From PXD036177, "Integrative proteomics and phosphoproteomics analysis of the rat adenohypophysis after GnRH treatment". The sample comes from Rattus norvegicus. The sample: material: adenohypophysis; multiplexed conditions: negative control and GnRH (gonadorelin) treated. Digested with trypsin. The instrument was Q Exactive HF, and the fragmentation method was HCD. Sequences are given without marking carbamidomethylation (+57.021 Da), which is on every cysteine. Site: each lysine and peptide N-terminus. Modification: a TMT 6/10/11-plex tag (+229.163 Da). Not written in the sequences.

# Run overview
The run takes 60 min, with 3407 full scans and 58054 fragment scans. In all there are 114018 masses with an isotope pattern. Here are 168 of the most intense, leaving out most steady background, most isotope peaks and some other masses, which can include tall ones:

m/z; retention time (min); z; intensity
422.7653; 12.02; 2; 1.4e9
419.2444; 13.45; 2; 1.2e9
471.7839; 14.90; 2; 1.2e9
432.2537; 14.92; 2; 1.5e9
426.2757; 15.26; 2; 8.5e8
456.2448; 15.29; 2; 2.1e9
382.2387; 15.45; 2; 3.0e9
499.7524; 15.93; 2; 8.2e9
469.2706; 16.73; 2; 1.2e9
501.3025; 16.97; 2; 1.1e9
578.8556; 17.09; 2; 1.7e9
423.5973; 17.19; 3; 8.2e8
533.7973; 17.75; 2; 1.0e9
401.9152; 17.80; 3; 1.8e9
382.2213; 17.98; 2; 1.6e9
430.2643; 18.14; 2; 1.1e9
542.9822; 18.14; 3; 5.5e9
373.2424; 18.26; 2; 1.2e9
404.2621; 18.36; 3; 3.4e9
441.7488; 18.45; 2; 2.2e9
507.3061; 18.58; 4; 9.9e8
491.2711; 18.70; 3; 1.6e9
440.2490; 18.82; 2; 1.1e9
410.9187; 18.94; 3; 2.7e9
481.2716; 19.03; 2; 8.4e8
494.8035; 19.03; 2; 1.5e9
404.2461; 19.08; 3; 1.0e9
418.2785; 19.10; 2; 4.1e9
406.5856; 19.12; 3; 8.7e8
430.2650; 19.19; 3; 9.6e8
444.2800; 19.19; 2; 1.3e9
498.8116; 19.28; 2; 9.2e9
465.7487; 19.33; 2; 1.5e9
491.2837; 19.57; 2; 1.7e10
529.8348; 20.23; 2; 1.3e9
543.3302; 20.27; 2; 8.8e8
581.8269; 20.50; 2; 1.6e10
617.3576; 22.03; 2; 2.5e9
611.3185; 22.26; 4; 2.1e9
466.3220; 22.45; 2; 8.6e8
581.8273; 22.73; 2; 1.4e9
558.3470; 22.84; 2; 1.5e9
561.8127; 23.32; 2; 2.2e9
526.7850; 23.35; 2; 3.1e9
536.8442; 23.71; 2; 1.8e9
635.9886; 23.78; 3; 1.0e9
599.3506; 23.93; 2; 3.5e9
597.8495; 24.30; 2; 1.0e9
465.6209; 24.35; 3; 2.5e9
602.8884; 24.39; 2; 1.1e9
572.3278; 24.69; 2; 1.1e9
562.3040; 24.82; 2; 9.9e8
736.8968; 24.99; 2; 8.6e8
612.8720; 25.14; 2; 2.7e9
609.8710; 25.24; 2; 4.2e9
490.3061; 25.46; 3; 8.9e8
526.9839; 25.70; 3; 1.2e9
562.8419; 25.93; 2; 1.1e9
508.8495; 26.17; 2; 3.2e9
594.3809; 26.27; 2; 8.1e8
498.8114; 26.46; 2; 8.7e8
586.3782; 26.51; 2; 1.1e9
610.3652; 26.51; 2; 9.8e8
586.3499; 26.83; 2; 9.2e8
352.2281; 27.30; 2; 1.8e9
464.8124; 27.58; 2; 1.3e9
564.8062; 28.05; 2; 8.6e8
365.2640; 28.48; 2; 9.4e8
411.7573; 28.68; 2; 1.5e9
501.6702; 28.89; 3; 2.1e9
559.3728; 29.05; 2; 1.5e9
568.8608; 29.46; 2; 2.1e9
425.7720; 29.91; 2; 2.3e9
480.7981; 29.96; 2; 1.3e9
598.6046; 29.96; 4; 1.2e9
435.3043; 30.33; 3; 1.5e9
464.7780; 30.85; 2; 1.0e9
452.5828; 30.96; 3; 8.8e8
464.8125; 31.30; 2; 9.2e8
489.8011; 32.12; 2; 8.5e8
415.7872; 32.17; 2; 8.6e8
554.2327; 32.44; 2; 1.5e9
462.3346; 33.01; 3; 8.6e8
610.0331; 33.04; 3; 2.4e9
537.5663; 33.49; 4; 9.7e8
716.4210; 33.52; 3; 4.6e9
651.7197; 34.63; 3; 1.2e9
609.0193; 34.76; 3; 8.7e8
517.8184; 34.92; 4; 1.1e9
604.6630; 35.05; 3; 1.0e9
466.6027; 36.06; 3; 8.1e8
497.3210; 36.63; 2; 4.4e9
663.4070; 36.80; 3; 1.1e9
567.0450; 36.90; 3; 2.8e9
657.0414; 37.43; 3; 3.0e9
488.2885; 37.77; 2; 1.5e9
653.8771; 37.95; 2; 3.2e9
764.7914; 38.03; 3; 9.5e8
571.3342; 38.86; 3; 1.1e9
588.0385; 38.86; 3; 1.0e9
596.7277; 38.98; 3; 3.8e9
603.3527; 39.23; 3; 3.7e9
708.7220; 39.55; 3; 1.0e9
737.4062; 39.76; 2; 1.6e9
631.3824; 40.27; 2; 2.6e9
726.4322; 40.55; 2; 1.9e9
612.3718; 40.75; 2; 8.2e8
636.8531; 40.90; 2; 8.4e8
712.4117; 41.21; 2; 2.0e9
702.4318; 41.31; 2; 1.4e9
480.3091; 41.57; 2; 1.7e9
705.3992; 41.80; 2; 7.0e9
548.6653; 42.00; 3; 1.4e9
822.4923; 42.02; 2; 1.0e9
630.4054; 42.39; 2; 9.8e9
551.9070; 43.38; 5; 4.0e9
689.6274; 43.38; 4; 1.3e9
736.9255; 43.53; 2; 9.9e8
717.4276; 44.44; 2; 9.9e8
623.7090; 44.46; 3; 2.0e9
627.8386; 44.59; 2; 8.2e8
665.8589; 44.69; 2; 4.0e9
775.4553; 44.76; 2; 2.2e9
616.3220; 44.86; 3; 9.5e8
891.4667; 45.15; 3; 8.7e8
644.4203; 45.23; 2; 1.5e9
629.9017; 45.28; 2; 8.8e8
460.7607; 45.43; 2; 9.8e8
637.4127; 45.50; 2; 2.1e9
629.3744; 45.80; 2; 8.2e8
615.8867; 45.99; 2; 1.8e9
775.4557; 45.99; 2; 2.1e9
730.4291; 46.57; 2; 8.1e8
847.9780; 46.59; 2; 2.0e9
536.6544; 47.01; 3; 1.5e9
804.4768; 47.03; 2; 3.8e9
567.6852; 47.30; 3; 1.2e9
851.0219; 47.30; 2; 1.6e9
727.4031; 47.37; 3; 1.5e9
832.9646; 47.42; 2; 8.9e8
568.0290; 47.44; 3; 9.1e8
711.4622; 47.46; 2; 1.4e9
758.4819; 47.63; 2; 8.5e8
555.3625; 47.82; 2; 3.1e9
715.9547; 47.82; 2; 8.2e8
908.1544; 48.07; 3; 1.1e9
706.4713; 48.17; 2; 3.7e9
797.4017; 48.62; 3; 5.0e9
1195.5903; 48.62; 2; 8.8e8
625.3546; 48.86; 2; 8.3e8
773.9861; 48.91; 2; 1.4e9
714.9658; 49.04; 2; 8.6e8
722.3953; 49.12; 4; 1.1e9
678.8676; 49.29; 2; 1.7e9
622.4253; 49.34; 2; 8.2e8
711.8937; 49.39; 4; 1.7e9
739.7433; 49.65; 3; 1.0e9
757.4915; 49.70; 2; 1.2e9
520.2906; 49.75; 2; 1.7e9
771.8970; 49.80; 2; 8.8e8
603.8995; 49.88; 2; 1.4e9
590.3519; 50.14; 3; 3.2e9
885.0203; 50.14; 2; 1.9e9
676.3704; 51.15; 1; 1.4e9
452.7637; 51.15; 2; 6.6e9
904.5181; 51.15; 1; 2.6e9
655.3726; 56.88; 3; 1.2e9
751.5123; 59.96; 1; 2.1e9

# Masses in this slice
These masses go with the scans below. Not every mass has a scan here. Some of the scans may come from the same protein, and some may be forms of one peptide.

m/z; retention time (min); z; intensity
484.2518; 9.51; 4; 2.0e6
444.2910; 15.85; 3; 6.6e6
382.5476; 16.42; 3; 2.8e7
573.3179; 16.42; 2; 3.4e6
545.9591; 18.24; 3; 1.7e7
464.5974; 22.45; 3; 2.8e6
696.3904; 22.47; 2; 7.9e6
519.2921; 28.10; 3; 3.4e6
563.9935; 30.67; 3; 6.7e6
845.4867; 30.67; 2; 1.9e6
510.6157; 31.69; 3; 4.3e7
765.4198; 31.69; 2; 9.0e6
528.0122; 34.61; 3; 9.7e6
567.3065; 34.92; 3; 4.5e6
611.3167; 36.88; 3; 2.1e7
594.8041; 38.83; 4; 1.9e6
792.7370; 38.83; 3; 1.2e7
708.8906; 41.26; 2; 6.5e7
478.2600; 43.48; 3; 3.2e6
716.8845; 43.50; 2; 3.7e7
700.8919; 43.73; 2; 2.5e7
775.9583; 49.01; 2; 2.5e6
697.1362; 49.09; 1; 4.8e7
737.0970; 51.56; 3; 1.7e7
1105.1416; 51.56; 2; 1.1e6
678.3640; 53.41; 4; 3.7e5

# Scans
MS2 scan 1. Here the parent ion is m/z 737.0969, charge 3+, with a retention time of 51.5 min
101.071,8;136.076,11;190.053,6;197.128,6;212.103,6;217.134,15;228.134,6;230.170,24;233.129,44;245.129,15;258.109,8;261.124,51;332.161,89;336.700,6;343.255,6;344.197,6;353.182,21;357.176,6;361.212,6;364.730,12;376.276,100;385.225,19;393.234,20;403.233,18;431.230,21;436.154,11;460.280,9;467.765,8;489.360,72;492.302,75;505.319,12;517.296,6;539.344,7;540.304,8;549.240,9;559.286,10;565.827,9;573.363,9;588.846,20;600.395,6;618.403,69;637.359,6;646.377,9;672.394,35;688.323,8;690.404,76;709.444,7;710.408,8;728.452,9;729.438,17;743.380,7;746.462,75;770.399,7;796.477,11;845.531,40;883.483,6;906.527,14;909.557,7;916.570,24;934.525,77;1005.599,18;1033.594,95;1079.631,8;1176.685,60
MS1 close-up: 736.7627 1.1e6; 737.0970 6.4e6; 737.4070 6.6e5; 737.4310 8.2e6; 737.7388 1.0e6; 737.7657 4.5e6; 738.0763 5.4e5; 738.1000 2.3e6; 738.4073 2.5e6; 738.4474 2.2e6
Proposed peptide: YVPTPFVPYAVQELK, confident, 99%
Assignments: Imm-Q (101.071), Imm-Y (136.076), int(VP) (197.128), int(PF-CO) (217.134), int(VQ) (228.134), tag ion (230.170), int(PY-CO) (233.129), int(PF) (245.129), int(QE) (258.109), int(PY) (261.124), int(PYA) (332.161), int(PFV) (344.197), int(VQE) (357.176), y4-H2O(2+) (364.730), y1 (376.276), b1 (393.234), int(VPYA) (431.230), y2 (489.360), b2 (492.302), int(PYAVQ) (559.286), y8(2+) (588.846), y3-H2O (600.395), y3 (618.403), b4-H2O (672.394), b4 (690.404), y4-H2O (728.452), y4-NH3 (729.438), y4 (746.462), y5 (845.531), a6 (906.527), y6 (916.570), b6 (934.525), a7 (1005.599), b7 (1033.594), y7 (1079.631), y8 (1176.685)

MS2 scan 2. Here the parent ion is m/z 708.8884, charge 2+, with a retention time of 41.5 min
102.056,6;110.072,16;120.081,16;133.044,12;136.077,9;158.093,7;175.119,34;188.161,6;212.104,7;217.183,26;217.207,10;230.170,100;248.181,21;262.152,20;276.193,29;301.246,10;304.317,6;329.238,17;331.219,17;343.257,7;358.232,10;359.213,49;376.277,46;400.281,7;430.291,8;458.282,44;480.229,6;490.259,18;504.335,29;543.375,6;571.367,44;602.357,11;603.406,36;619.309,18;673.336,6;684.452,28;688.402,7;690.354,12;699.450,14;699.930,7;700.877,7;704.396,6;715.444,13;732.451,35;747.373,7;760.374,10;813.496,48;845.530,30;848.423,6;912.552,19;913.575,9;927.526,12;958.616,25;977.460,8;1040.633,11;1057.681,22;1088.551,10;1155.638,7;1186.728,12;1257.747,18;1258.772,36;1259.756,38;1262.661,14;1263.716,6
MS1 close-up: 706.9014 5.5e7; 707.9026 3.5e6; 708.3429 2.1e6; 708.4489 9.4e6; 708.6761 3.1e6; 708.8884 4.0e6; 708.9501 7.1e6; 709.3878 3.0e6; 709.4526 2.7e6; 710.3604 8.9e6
Proposed peptide: VAW(+15.99)IPDVESR, tentative, 40%; or anything else, tentative, 60%
Assignments: Imm-E (102.056), y1-NH3 (158.093), y1 (175.119), y2 (262.152), a1 (301.246), b1 (329.238), b2 (400.281), b3 (602.357), b4 (715.444), b6 (927.526), y9 (1088.551), b8 (1155.638)

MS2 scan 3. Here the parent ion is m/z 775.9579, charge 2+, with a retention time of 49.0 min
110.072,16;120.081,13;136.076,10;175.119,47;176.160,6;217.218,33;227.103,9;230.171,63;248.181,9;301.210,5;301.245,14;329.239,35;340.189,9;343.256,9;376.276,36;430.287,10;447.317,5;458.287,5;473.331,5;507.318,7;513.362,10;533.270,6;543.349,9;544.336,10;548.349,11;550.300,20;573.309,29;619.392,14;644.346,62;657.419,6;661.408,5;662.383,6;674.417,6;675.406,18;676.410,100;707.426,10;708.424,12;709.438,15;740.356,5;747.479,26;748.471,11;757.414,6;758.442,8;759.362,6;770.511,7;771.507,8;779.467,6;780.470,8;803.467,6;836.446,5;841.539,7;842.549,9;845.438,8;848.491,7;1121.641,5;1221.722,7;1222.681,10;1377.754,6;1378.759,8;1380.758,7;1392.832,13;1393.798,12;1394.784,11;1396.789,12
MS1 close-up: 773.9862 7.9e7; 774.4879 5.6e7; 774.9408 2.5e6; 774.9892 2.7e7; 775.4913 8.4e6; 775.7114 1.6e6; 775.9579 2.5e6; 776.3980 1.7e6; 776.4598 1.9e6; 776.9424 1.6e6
Proposed peptide: VTLMEQLMK, confident, 99%
Assignments: tag ion (230.171), a1 (301.245), b1 (329.239), y1 (376.276), b2 (430.287), y2 (507.318), b4 (674.417), y4 (748.471), b5 (803.467), y7 (1121.641), y8 (1222.681)

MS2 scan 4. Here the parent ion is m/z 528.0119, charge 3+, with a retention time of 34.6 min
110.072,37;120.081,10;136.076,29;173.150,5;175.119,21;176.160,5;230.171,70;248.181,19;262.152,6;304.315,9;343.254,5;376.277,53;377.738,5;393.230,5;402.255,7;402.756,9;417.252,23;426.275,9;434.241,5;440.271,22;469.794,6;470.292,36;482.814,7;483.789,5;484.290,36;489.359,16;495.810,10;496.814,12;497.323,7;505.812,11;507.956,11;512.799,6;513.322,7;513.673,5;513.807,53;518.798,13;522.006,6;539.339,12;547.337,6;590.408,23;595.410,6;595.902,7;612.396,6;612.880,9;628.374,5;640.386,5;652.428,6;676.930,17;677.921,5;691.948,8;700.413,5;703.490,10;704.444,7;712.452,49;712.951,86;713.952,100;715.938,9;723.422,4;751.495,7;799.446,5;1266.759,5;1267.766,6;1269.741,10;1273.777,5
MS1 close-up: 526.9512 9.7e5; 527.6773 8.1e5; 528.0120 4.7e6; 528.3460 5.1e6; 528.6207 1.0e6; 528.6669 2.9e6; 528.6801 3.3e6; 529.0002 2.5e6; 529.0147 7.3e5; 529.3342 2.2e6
Proposed peptide: YKEITLK, confident, 98%
Assignments: Imm-Y (136.076), tag ion (230.171), y1 (376.277), b1 (393.230), b3(2+) (440.271), y2 (489.359), b4(2+) (496.814), precursor-H2O(3+) (522.006), b5(2+) (547.337), y3 (590.408), y4 (703.490)

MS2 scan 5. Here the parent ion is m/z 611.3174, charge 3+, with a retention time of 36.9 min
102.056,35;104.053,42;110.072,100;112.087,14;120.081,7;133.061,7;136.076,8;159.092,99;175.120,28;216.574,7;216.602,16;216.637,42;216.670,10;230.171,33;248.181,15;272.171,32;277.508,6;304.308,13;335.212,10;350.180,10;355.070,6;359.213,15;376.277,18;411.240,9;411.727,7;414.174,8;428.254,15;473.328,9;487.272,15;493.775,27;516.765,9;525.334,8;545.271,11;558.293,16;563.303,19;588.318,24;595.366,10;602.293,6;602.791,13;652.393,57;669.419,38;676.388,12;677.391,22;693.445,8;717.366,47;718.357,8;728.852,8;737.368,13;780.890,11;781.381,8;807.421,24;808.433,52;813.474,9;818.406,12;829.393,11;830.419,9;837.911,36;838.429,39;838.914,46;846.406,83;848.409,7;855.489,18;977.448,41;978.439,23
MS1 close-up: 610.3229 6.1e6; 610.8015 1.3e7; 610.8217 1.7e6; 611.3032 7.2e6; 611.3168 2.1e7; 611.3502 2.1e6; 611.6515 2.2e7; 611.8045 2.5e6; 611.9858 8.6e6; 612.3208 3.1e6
Proposed peptide: EQTEEMWGALRPR, confident, 99%
Assignments: Imm-E (102.056), Imm-M (104.053), Imm-R-NH3 (112.087), Imm-W (159.092), y1 (175.120), tag ion (230.171), y2 (272.171), y6(2+) (335.212), b1 (359.213), y7(2+) (428.254), b2 (487.272), y8(2+) (493.775), y9(2+) (558.293), b3 (588.318), y5-NH3 (595.366), y6-NH3 (652.393), y6 (669.419), b4 (717.366), y12-NH3(2+) (728.852), y12(2+) (737.368), b11(2+) (780.890), a5 (818.406), b5 (846.406), y7 (855.489), b6 (977.448)

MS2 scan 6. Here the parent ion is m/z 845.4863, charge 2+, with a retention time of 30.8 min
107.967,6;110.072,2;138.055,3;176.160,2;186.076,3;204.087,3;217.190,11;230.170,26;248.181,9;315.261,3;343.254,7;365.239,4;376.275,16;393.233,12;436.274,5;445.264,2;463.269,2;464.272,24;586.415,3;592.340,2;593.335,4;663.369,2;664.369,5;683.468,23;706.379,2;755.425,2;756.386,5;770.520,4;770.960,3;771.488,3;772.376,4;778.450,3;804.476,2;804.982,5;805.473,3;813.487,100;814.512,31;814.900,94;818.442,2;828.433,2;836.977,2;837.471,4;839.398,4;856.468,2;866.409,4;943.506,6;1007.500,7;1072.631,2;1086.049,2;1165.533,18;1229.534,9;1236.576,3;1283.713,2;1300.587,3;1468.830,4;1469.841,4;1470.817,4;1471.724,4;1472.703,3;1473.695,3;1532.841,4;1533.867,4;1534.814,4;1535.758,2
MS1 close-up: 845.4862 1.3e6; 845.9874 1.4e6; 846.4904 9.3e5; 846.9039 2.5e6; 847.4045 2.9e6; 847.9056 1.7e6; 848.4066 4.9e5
Proposed peptide: LM(+15.99)QNSTSPPLK, fairly confident, 90%
Assignments: tag ion (230.170), a1 (315.261), b1 (343.254), y1 (376.275), y6(2+) (436.274), y3 (586.415), y9-NH3(2+) (592.340), y4 (683.468), b5-CH4SO (755.425), precursor-CH4SO(2+) (813.487), precursor-NH3(2+) (836.977), b6-CH4SO (856.468), b7-CH4SO (943.506), b7 (1007.500), y8 (1072.631), y10-CH4SO (1283.713)

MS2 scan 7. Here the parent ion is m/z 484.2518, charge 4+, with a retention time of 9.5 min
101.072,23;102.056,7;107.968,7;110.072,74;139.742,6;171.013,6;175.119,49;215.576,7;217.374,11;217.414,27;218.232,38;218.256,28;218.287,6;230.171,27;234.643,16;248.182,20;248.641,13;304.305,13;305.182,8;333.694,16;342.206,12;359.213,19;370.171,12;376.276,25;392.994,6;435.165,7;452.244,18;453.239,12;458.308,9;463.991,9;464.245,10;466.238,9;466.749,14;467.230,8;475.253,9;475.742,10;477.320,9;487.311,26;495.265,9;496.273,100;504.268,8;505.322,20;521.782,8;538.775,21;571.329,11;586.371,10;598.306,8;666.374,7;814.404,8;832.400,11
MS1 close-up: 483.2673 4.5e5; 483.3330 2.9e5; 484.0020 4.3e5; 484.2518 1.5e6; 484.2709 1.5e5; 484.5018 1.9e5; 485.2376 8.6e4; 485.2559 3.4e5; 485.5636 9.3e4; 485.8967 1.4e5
Proposed peptide: EHLGQGSSQEM(+15.99)EK, fairly confident, 90%
Assignments: Imm-Q (101.072), Imm-E (102.056), Imm-H (110.072), tag ion (230.171), b2(2+) (248.641), b3(2+) (305.182), b4(2+) (333.694), b1 (359.213), y1 (376.276), y2-H2O (487.311), b2 (496.273), y2 (505.322), b4 (666.374)

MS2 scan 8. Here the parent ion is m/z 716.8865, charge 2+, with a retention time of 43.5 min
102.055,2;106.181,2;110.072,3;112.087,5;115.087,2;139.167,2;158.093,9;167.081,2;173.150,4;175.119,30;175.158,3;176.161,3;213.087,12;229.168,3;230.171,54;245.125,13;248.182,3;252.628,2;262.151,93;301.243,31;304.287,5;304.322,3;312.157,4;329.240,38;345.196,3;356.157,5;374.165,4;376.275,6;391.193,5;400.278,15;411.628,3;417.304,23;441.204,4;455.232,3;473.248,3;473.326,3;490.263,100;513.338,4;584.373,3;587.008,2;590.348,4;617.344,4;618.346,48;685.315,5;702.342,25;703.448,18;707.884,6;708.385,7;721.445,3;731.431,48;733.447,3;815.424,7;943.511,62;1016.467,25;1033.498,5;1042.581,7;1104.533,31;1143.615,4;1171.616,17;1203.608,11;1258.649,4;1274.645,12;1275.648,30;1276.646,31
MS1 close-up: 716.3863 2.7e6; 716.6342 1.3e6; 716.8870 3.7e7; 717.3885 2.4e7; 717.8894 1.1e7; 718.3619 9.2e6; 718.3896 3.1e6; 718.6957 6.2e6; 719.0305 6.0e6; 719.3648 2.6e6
Proposed peptide: VAW(+31.99)IPDVESR, fairly confident, 90%
Assignments: Imm-E (102.055), Imm-R-NH3 (112.087), y1-NH3 (158.093), y1 (175.119), int(PD) (213.087), tag ion (230.171), y2-NH3 (245.125), y2 (262.151), a1 (301.243), int(PDV) (312.157), b1 (329.240), y3-NH3 (374.165), y3 (391.193), b2 (400.278), y4 (490.263), a3 (590.348), b3 (618.346), y6-NH3 (685.315), y6 (702.342), precursor-H2O(2+) (707.884), precursor-H2O(2+)+i (708.385), b4 (731.431), y7 (815.424), b6 (943.511), y8-NH3 (1016.467), y8 (1033.498), b7 (1042.581), y9 (1104.533), b8 (1171.616), b9 (1258.649)

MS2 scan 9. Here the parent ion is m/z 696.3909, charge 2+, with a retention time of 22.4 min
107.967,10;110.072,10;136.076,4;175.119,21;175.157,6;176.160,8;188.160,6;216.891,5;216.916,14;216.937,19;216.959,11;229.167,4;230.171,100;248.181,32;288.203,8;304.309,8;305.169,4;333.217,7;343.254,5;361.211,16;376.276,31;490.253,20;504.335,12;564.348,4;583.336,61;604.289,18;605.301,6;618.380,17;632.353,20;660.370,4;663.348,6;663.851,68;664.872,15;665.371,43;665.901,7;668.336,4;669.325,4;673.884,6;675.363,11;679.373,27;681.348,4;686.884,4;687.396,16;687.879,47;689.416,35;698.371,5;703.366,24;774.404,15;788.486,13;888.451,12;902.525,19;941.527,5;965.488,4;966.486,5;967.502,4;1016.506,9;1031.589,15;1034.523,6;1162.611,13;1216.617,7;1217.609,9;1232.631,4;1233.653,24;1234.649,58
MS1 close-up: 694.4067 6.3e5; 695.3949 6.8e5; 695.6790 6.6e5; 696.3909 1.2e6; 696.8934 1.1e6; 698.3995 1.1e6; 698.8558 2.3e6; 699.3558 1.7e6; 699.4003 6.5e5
Proposed peptide: MENVANQK, confident, 99%
Assignments: tag ion (230.171), a1 (333.217), b1 (361.211), y1 (376.276), b2 (490.253), y2 (504.335), b3 (604.289), y3 (618.380), precursor-H2O(2+) (687.396), precursor-NH3(2+) (687.879), y4 (689.416), b4 (703.366), b5 (774.404), y5 (788.486), b6 (888.451), y6 (902.525), b7 (1016.506)

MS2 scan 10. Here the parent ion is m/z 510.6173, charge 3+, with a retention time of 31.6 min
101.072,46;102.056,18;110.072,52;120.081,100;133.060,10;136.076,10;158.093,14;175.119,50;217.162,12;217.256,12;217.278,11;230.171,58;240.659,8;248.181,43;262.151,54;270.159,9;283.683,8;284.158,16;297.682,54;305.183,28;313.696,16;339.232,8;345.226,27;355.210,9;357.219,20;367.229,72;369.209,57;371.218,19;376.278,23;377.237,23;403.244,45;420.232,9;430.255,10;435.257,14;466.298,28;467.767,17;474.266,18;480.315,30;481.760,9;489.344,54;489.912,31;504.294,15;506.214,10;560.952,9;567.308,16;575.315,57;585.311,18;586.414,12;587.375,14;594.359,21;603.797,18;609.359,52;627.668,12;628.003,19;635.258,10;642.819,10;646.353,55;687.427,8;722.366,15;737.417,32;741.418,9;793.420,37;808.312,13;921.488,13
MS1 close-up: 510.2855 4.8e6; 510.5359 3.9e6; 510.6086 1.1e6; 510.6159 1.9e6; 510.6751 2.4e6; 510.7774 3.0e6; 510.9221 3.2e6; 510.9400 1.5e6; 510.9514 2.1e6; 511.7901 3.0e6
Proposed peptide: HLEQFATEGLR, confident, 99%
Assignments: Imm-Q (101.072), Imm-E (102.056), Imm-H (110.072), Imm-F (120.081), y1-NH3 (158.093), y1 (175.119), tag ion (230.171), b2(2+) (240.659), b3(2+) (305.183), a1 (339.232), y3 (345.226), b1 (367.229), b4(2+) (369.209), y4 (474.266), b2 (480.315), y5 (575.315), b3 (609.359), y6 (646.353), b4 (737.417), y7 (793.420), y8 (921.488)

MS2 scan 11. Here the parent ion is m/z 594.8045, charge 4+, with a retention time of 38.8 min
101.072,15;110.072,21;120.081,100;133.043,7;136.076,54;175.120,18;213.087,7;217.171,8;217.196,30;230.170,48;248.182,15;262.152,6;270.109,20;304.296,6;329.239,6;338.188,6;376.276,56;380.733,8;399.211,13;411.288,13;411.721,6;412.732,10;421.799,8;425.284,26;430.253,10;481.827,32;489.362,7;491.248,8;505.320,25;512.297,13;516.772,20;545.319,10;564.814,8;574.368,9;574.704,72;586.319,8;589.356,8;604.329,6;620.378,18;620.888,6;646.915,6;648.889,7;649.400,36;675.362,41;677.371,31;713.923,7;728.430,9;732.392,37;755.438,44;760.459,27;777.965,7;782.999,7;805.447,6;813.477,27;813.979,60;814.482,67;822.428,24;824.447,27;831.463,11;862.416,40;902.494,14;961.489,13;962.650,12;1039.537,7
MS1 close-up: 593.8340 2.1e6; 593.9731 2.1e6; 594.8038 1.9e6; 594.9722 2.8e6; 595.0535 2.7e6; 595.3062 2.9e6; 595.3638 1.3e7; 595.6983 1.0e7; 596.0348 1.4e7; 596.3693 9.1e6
Proposed peptide: CTIAGVAYGQSSQFGDEK, confident, 99%
Assignments: Imm-Q (101.072), Imm-F (120.081), Imm-C(cam) (133.043), Imm-Y (136.076), tag ion (230.170), y1 (376.276), b2 (491.248), y2 (505.320), b3-H2O (586.319), b3 (604.329), b4 (675.362), y4 (677.371), b5 (732.392), y5 (824.447), b6 (831.463), b7 (902.494), y7 (1039.537)

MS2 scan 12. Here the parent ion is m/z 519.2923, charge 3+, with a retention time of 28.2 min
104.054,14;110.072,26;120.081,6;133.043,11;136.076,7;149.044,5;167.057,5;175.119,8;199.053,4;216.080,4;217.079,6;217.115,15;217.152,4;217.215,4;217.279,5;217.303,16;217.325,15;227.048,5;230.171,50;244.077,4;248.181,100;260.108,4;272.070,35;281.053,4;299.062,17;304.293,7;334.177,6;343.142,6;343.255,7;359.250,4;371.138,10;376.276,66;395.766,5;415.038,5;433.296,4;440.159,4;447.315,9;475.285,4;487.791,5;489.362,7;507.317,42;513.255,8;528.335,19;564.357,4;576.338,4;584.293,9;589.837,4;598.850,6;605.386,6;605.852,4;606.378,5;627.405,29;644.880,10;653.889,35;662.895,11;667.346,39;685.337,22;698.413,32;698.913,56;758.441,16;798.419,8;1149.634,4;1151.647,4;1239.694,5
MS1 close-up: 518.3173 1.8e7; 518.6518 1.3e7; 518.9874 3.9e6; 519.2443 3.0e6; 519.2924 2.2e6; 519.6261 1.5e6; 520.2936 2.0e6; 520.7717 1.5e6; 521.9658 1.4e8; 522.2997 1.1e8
Proposed peptide: AVAGVMITASHNR, confident, 99%
Assignments: Imm-M (104.054), Imm-H (110.072), y1 (175.119), tag ion (230.171), y4 (513.255), b4 (528.335), y5 (584.293), b5 (627.405), y6 (685.337), b6 (758.441), y7 (798.419)

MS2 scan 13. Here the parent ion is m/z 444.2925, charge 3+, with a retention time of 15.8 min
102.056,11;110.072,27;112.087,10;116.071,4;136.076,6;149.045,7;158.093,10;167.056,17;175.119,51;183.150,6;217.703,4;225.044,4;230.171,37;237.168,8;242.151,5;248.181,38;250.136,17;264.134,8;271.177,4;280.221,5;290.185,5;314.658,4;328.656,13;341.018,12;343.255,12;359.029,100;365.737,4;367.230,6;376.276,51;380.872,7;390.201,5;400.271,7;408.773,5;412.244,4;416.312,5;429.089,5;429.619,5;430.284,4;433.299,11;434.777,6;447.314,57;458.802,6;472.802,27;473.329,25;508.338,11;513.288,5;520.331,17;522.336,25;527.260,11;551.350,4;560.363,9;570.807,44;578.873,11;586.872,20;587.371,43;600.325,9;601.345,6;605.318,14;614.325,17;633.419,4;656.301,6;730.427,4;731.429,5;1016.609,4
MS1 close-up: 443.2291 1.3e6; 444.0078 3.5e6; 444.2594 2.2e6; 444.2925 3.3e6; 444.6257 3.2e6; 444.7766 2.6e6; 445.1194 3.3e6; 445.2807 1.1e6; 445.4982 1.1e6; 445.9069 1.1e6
Proposed peptide: KQTQVLR, fairly confident, 90%
Assignments: Imm-R-NH3 (112.087), y1-NH3 (158.093), y1 (175.119), tag ion (230.171), y2-NH3 (271.177), b3(2+) (408.773), b4(2+) (472.802), b5(2+) (522.336), b6(2+) (578.873)

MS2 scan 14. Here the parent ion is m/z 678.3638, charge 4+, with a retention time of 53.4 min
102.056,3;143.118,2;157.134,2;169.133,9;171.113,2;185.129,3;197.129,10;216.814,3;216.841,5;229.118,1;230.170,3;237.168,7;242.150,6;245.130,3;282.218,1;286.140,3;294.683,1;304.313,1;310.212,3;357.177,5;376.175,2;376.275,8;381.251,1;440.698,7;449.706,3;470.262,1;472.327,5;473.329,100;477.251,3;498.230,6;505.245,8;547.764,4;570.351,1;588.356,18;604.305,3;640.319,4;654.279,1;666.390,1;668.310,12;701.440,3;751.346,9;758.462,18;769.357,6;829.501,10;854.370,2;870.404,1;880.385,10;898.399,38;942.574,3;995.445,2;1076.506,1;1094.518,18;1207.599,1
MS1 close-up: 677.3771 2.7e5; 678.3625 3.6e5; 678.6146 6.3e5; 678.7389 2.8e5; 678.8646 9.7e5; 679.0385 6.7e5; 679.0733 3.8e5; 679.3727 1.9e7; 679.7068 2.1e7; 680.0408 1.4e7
Proposed peptide: none found

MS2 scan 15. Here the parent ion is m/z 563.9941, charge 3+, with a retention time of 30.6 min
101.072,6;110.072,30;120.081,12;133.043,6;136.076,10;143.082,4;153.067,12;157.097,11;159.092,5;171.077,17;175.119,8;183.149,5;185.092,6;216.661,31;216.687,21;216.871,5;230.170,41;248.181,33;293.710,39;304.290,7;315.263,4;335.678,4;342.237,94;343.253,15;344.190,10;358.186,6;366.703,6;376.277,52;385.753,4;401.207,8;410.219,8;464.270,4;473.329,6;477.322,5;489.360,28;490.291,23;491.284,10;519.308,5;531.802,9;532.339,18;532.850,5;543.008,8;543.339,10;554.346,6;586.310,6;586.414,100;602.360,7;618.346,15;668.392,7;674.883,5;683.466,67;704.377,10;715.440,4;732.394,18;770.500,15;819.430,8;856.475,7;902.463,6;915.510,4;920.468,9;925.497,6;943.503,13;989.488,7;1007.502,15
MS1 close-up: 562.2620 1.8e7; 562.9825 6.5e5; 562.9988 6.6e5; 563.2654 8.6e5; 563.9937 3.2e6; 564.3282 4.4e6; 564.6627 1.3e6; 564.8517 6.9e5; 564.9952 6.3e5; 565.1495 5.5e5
Same neutral mass as scan 6, in a different charge state and at about the same time. Shared peaks include scan 6's b1, b7, y1, y3 and y4.
Proposed peptide: LM(+15.99)QNSTSPPLK, confident, 99%
Assignments: Imm-Q (101.072), int(SP-CO) (157.097), int(SP) (185.092), tag ion (230.170), y3(2+) (293.710), a1 (315.263), y4(2+) (342.237), b1 (343.253), y1 (376.277), y5(2+) (385.753), y2 (489.360), b2 (490.291), y3 (586.414), b3 (618.346), b4-CH4SO (668.392), y4 (683.466), b4 (732.394), y5 (770.500), b5 (819.430), b6-CH4SO (856.475), b6-H2O (902.463), b6 (920.468), b7-CH4SO (943.503), b7-H2O (989.488), b7 (1007.502)

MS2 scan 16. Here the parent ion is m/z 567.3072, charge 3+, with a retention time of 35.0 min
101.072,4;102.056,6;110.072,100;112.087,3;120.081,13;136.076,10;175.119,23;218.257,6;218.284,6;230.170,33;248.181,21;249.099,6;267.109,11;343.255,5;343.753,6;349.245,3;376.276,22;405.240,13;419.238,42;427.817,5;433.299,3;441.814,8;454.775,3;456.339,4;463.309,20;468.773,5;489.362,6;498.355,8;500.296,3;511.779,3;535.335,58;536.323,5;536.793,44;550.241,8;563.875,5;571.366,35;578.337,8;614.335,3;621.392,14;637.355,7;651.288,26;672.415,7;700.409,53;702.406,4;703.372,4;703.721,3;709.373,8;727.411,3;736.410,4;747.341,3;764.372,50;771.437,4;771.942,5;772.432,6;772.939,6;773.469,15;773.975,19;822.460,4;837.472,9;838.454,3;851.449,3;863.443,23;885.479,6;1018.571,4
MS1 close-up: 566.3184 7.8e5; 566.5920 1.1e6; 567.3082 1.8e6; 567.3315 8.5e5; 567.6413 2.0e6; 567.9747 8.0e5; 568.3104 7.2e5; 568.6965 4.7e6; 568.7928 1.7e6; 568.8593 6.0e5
Proposed peptide: LLDEHVLTCTNR, confident, 99%
Assignments: Imm-E (102.056), Imm-H (110.072), Imm-R-NH3 (112.087), y1 (175.119), tag ion (230.170), y4-NH3(2+) (267.109), b1 (343.255), b5(2+) (419.238), b2 (456.339), b6(2+) (468.773), y4 (550.241), b3 (571.366), y5 (651.288), a4 (672.415), b4 (700.409), y6-NH3 (747.341), y6 (764.372), b5 (837.472), y7 (863.443)

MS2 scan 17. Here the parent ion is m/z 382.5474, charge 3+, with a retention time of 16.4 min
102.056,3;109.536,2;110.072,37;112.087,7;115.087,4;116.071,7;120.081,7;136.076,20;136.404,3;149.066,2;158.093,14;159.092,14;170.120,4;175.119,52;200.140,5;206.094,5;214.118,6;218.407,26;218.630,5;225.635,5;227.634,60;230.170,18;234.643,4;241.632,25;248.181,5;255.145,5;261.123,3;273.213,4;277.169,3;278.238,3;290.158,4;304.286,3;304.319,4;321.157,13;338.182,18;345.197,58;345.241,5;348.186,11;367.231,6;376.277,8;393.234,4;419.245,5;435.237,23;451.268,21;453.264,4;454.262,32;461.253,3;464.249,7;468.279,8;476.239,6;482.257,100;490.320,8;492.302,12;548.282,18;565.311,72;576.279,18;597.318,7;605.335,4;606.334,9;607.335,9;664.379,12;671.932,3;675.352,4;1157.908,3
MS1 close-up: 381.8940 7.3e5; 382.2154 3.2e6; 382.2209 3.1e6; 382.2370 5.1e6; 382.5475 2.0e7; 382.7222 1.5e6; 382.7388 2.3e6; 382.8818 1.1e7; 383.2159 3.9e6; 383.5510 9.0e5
Proposed peptide: N(+0.98)HVNLYR, confident, 99%
Assignments: Imm-H (110.072), Imm-R-NH3 (112.087), Imm-Y (136.076), y1-NH3 (158.093), y1 (175.119), int(VN) (214.118), tag ion (230.170), b2(2+) (241.632), y2-NH3 (321.157), y2 (338.182), b1 (345.197), b4(2+) (348.186), y3 (451.268), a2 (454.262), b2-H2O (464.249), b2 (482.257), y4-NH3 (548.282), y4 (565.311), y5 (664.379)

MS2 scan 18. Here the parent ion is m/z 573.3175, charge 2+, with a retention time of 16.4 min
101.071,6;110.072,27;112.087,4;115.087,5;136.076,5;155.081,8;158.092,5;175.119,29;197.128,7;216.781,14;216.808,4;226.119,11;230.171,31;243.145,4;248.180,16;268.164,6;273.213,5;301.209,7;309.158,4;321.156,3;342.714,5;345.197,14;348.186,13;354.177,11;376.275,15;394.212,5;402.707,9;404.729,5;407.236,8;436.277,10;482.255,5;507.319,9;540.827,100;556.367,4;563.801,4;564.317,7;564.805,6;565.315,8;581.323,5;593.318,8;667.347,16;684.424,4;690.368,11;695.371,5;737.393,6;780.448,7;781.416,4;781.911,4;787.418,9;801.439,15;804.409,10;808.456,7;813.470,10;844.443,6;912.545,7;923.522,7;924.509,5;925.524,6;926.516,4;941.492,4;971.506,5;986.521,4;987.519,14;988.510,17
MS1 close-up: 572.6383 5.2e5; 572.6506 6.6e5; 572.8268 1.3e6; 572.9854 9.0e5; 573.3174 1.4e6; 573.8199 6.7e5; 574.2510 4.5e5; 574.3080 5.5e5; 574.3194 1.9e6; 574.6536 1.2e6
Same neutral mass as scan 17, in a different charge state and at about the same time. Shared peaks include that scan's b1, b2, b4(2+), y1 and y4.
Proposed peptide: N(+0.98)HVNLYR, confident, 98%
Assignments: Imm-H (110.072), Imm-R-NH3 (112.087), Imm-Y (136.076), y1-NH3 (158.092), y1 (175.119), tag ion (230.171), y2-NH3 (321.156), b1 (345.197), b4(2+) (348.186), b5(2+) (404.729), b2 (482.255), precursor-H2O(2+) (564.317), precursor-NH3(2+) (564.805), y4 (565.315), b3 (581.323), b4 (695.371), y6 (801.439), b5 (808.456), b6 (971.506)

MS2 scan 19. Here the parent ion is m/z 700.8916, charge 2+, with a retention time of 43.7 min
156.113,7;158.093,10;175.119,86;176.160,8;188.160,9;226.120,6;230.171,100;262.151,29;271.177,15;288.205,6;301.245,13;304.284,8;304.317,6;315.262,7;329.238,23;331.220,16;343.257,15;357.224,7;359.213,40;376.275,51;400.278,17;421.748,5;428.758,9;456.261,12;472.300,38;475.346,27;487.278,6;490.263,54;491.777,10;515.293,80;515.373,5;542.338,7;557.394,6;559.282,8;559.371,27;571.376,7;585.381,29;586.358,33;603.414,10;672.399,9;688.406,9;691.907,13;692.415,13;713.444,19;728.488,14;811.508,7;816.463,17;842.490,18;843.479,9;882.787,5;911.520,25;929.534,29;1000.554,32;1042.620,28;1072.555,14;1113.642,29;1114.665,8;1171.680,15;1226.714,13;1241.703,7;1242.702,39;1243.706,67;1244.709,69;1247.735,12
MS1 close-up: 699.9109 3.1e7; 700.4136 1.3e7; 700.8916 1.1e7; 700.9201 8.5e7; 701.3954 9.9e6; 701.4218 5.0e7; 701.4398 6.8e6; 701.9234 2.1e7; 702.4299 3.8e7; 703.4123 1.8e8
Relative to scan 8, this peptide measures about 31.99 Da lighter. Shared peaks include scan 8's b1, b2, y1, y2 and y4. Moved by the same mass: that scan's b3 to 586.358, b6 to 911.520, y9 to 1072.555.
Proposed peptide: VAWIPDVESR, confident, 98%
Assignments: y1-NH3 (158.093), y1 (175.119), tag ion (230.171), y2 (262.151), a1 (301.245), b1 (329.238), b2 (400.278), y4 (490.263), b3 (586.358), b6 (911.520), y9 (1072.555)
Likely interfering peptide: ELLQESALIR [z=2] - y2 (288.205), b2 (472.300), b3 (585.381), b4 (713.444), y7 (816.463), b7 (1000.554), b8 (1113.642), b9 (1226.714)

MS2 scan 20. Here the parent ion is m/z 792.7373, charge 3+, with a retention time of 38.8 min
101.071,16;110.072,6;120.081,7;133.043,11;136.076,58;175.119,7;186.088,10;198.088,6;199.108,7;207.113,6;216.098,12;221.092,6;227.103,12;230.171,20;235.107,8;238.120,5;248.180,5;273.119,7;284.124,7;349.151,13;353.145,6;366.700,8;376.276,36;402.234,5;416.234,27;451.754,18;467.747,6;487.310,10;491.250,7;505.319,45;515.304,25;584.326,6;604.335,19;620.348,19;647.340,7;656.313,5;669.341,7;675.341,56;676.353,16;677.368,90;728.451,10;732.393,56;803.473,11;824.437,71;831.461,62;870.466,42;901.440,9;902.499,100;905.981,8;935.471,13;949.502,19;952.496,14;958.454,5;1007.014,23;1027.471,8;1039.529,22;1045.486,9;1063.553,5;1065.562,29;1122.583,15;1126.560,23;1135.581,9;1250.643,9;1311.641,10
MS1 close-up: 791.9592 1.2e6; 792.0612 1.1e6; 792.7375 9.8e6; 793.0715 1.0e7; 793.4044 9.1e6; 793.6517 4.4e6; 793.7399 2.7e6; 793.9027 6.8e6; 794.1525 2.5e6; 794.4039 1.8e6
Same neutral mass as scan 11, at another charge and at about the same time. Shared peaks include scan 11's b5, b6, b7, y1, y2, y4, y5 and y7.
Proposed peptide: CTIAGVAYGQSSQFGDEK, confident, 99%
Assignments: Imm-Q (101.071), Imm-F (120.081), Imm-C(cam) (133.043), Imm-Y (136.076), int(GQ) (186.088), int(QS-H2O) (198.088), int(AY-CO) (207.113), int(QS) (216.098), int(YG) (221.092), tag ion (230.171), int(AY) (235.107), int(GQS) (273.119), int(YGQ) (349.151), y1 (376.276), y6-H2O(2+) (467.747), y2-H2O (487.310), b2 (491.250), y2 (505.319), b3 (604.335), y3 (620.348), y4 (677.368), b5 (732.393), y5 (824.437), b6 (831.461), b7 (902.499), y6-NH3 (935.471), y6 (952.496), y7 (1039.529), b8 (1065.562), b9 (1122.583), y8 (1126.560), b10 (1250.643), y10 (1311.641)

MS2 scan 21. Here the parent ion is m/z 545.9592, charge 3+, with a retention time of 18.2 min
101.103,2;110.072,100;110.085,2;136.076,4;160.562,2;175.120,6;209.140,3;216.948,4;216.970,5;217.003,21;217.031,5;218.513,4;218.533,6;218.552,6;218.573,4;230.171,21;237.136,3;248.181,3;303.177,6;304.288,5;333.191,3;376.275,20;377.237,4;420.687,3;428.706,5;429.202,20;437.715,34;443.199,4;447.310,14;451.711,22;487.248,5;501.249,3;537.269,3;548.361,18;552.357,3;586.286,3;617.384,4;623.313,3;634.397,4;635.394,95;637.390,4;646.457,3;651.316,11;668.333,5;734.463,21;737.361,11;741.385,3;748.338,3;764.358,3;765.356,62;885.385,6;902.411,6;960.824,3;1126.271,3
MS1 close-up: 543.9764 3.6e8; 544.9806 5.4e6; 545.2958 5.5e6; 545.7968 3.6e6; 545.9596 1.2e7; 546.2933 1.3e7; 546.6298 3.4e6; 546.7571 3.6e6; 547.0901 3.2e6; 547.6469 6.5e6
Proposed peptide: FCNNHVSTAK, fairly confident, 90%
Assignments: Imm-H (110.072), int(HV-CO) (209.140), tag ion (230.171), int(HV) (237.136), y1 (376.275), b1 (377.237), b5-NH3(2+) (443.199), y2 (447.310), b5(2+) (451.711), b6(2+) (501.249), b2 (537.269), y3 (548.361), b8-H2O(2+) (586.286), y4-H2O (617.384), a3 (623.313), y4 (635.394), b3 (651.316), y5 (734.463), a4 (737.361), b4-NH3 (748.338), b4 (765.356), b5-NH3 (885.385), b5 (902.411)

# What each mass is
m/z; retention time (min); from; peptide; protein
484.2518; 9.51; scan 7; EHLGQGSSQEM(+15.99)EK; Scg2
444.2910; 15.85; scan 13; KQTQVLR; Atp8a1
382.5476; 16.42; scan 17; N(+0.98)HVNLYR; Atp8a1
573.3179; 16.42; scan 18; N(+0.98)HVNLYR; Atp8a1
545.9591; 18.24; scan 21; FCNNHVSTAK; Atp8a1
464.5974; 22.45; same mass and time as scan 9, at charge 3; MENVANQK; Scg2
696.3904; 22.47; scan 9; MENVANQK; Scg2
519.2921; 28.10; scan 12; AVAGVMITASHNR; Pgm2l1
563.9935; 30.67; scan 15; LM(+15.99)QNSTSPPLK; Atp8a1
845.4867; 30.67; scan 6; LM(+15.99)QNSTSPPLK; Atp8a1
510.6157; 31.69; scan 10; HLEQFATEGLR; Atp8a1
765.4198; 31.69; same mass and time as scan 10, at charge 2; HLEQFATEGLR; Atp8a1
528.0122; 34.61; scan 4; YKEITLK; Atp8a1
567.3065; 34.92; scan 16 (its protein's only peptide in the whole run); LLDEHVLTCTNR; Zbtb1 (rests on one peptide)
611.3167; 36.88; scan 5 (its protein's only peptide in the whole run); EQTEEMWGALRPR; Ctbs (rests on one peptide)
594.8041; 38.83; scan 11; CTIAGVAYGQSSQFGDEK; Atp8a1
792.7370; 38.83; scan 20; CTIAGVAYGQSSQFGDEK; Atp8a1
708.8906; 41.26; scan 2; VAW(+15.99)IPDVESR (only a guess); Scg2, if the peptide is right
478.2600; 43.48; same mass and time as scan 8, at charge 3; VAW(+31.99)IPDVESR; Scg2
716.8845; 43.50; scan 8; VAW(+31.99)IPDVESR; Scg2
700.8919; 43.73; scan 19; VAWIPDVESR; Scg2
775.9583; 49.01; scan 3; VTLMEQLMK; Pgm2l1
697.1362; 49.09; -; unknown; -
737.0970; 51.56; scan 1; YVPTPFVPYAVQELK; Pgm2l1
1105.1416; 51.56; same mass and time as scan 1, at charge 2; YVPTPFVPYAVQELK; Pgm2l1
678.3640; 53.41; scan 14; unknown; -

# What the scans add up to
- Scans 1, 3 and 12: 3 peptides of RCG40012, isoform CRA_a (Pgm2l1, A6I6M0). These scans cover residues 151-178 and 468-476 of its 621 residues.
- Scans 4, 6, 10, 11, 13, 15, 17, 18, 20 and 21: 7 peptides of Phospholipid-transporting ATPase (Atp8a1, A6JDA0). These scans cover residues 49-58, 133-139, 276-286, 424-441, 573-590 and 1041-1047 of its 1088 residues.
- Scans 7, 8, 9 and 19: 3 peptides of Secretogranin-2 (Scg2, P10362). These scans cover residues 444-451, 483-492 and 551-563 of its 619 residues. Scan 2 may belong here too.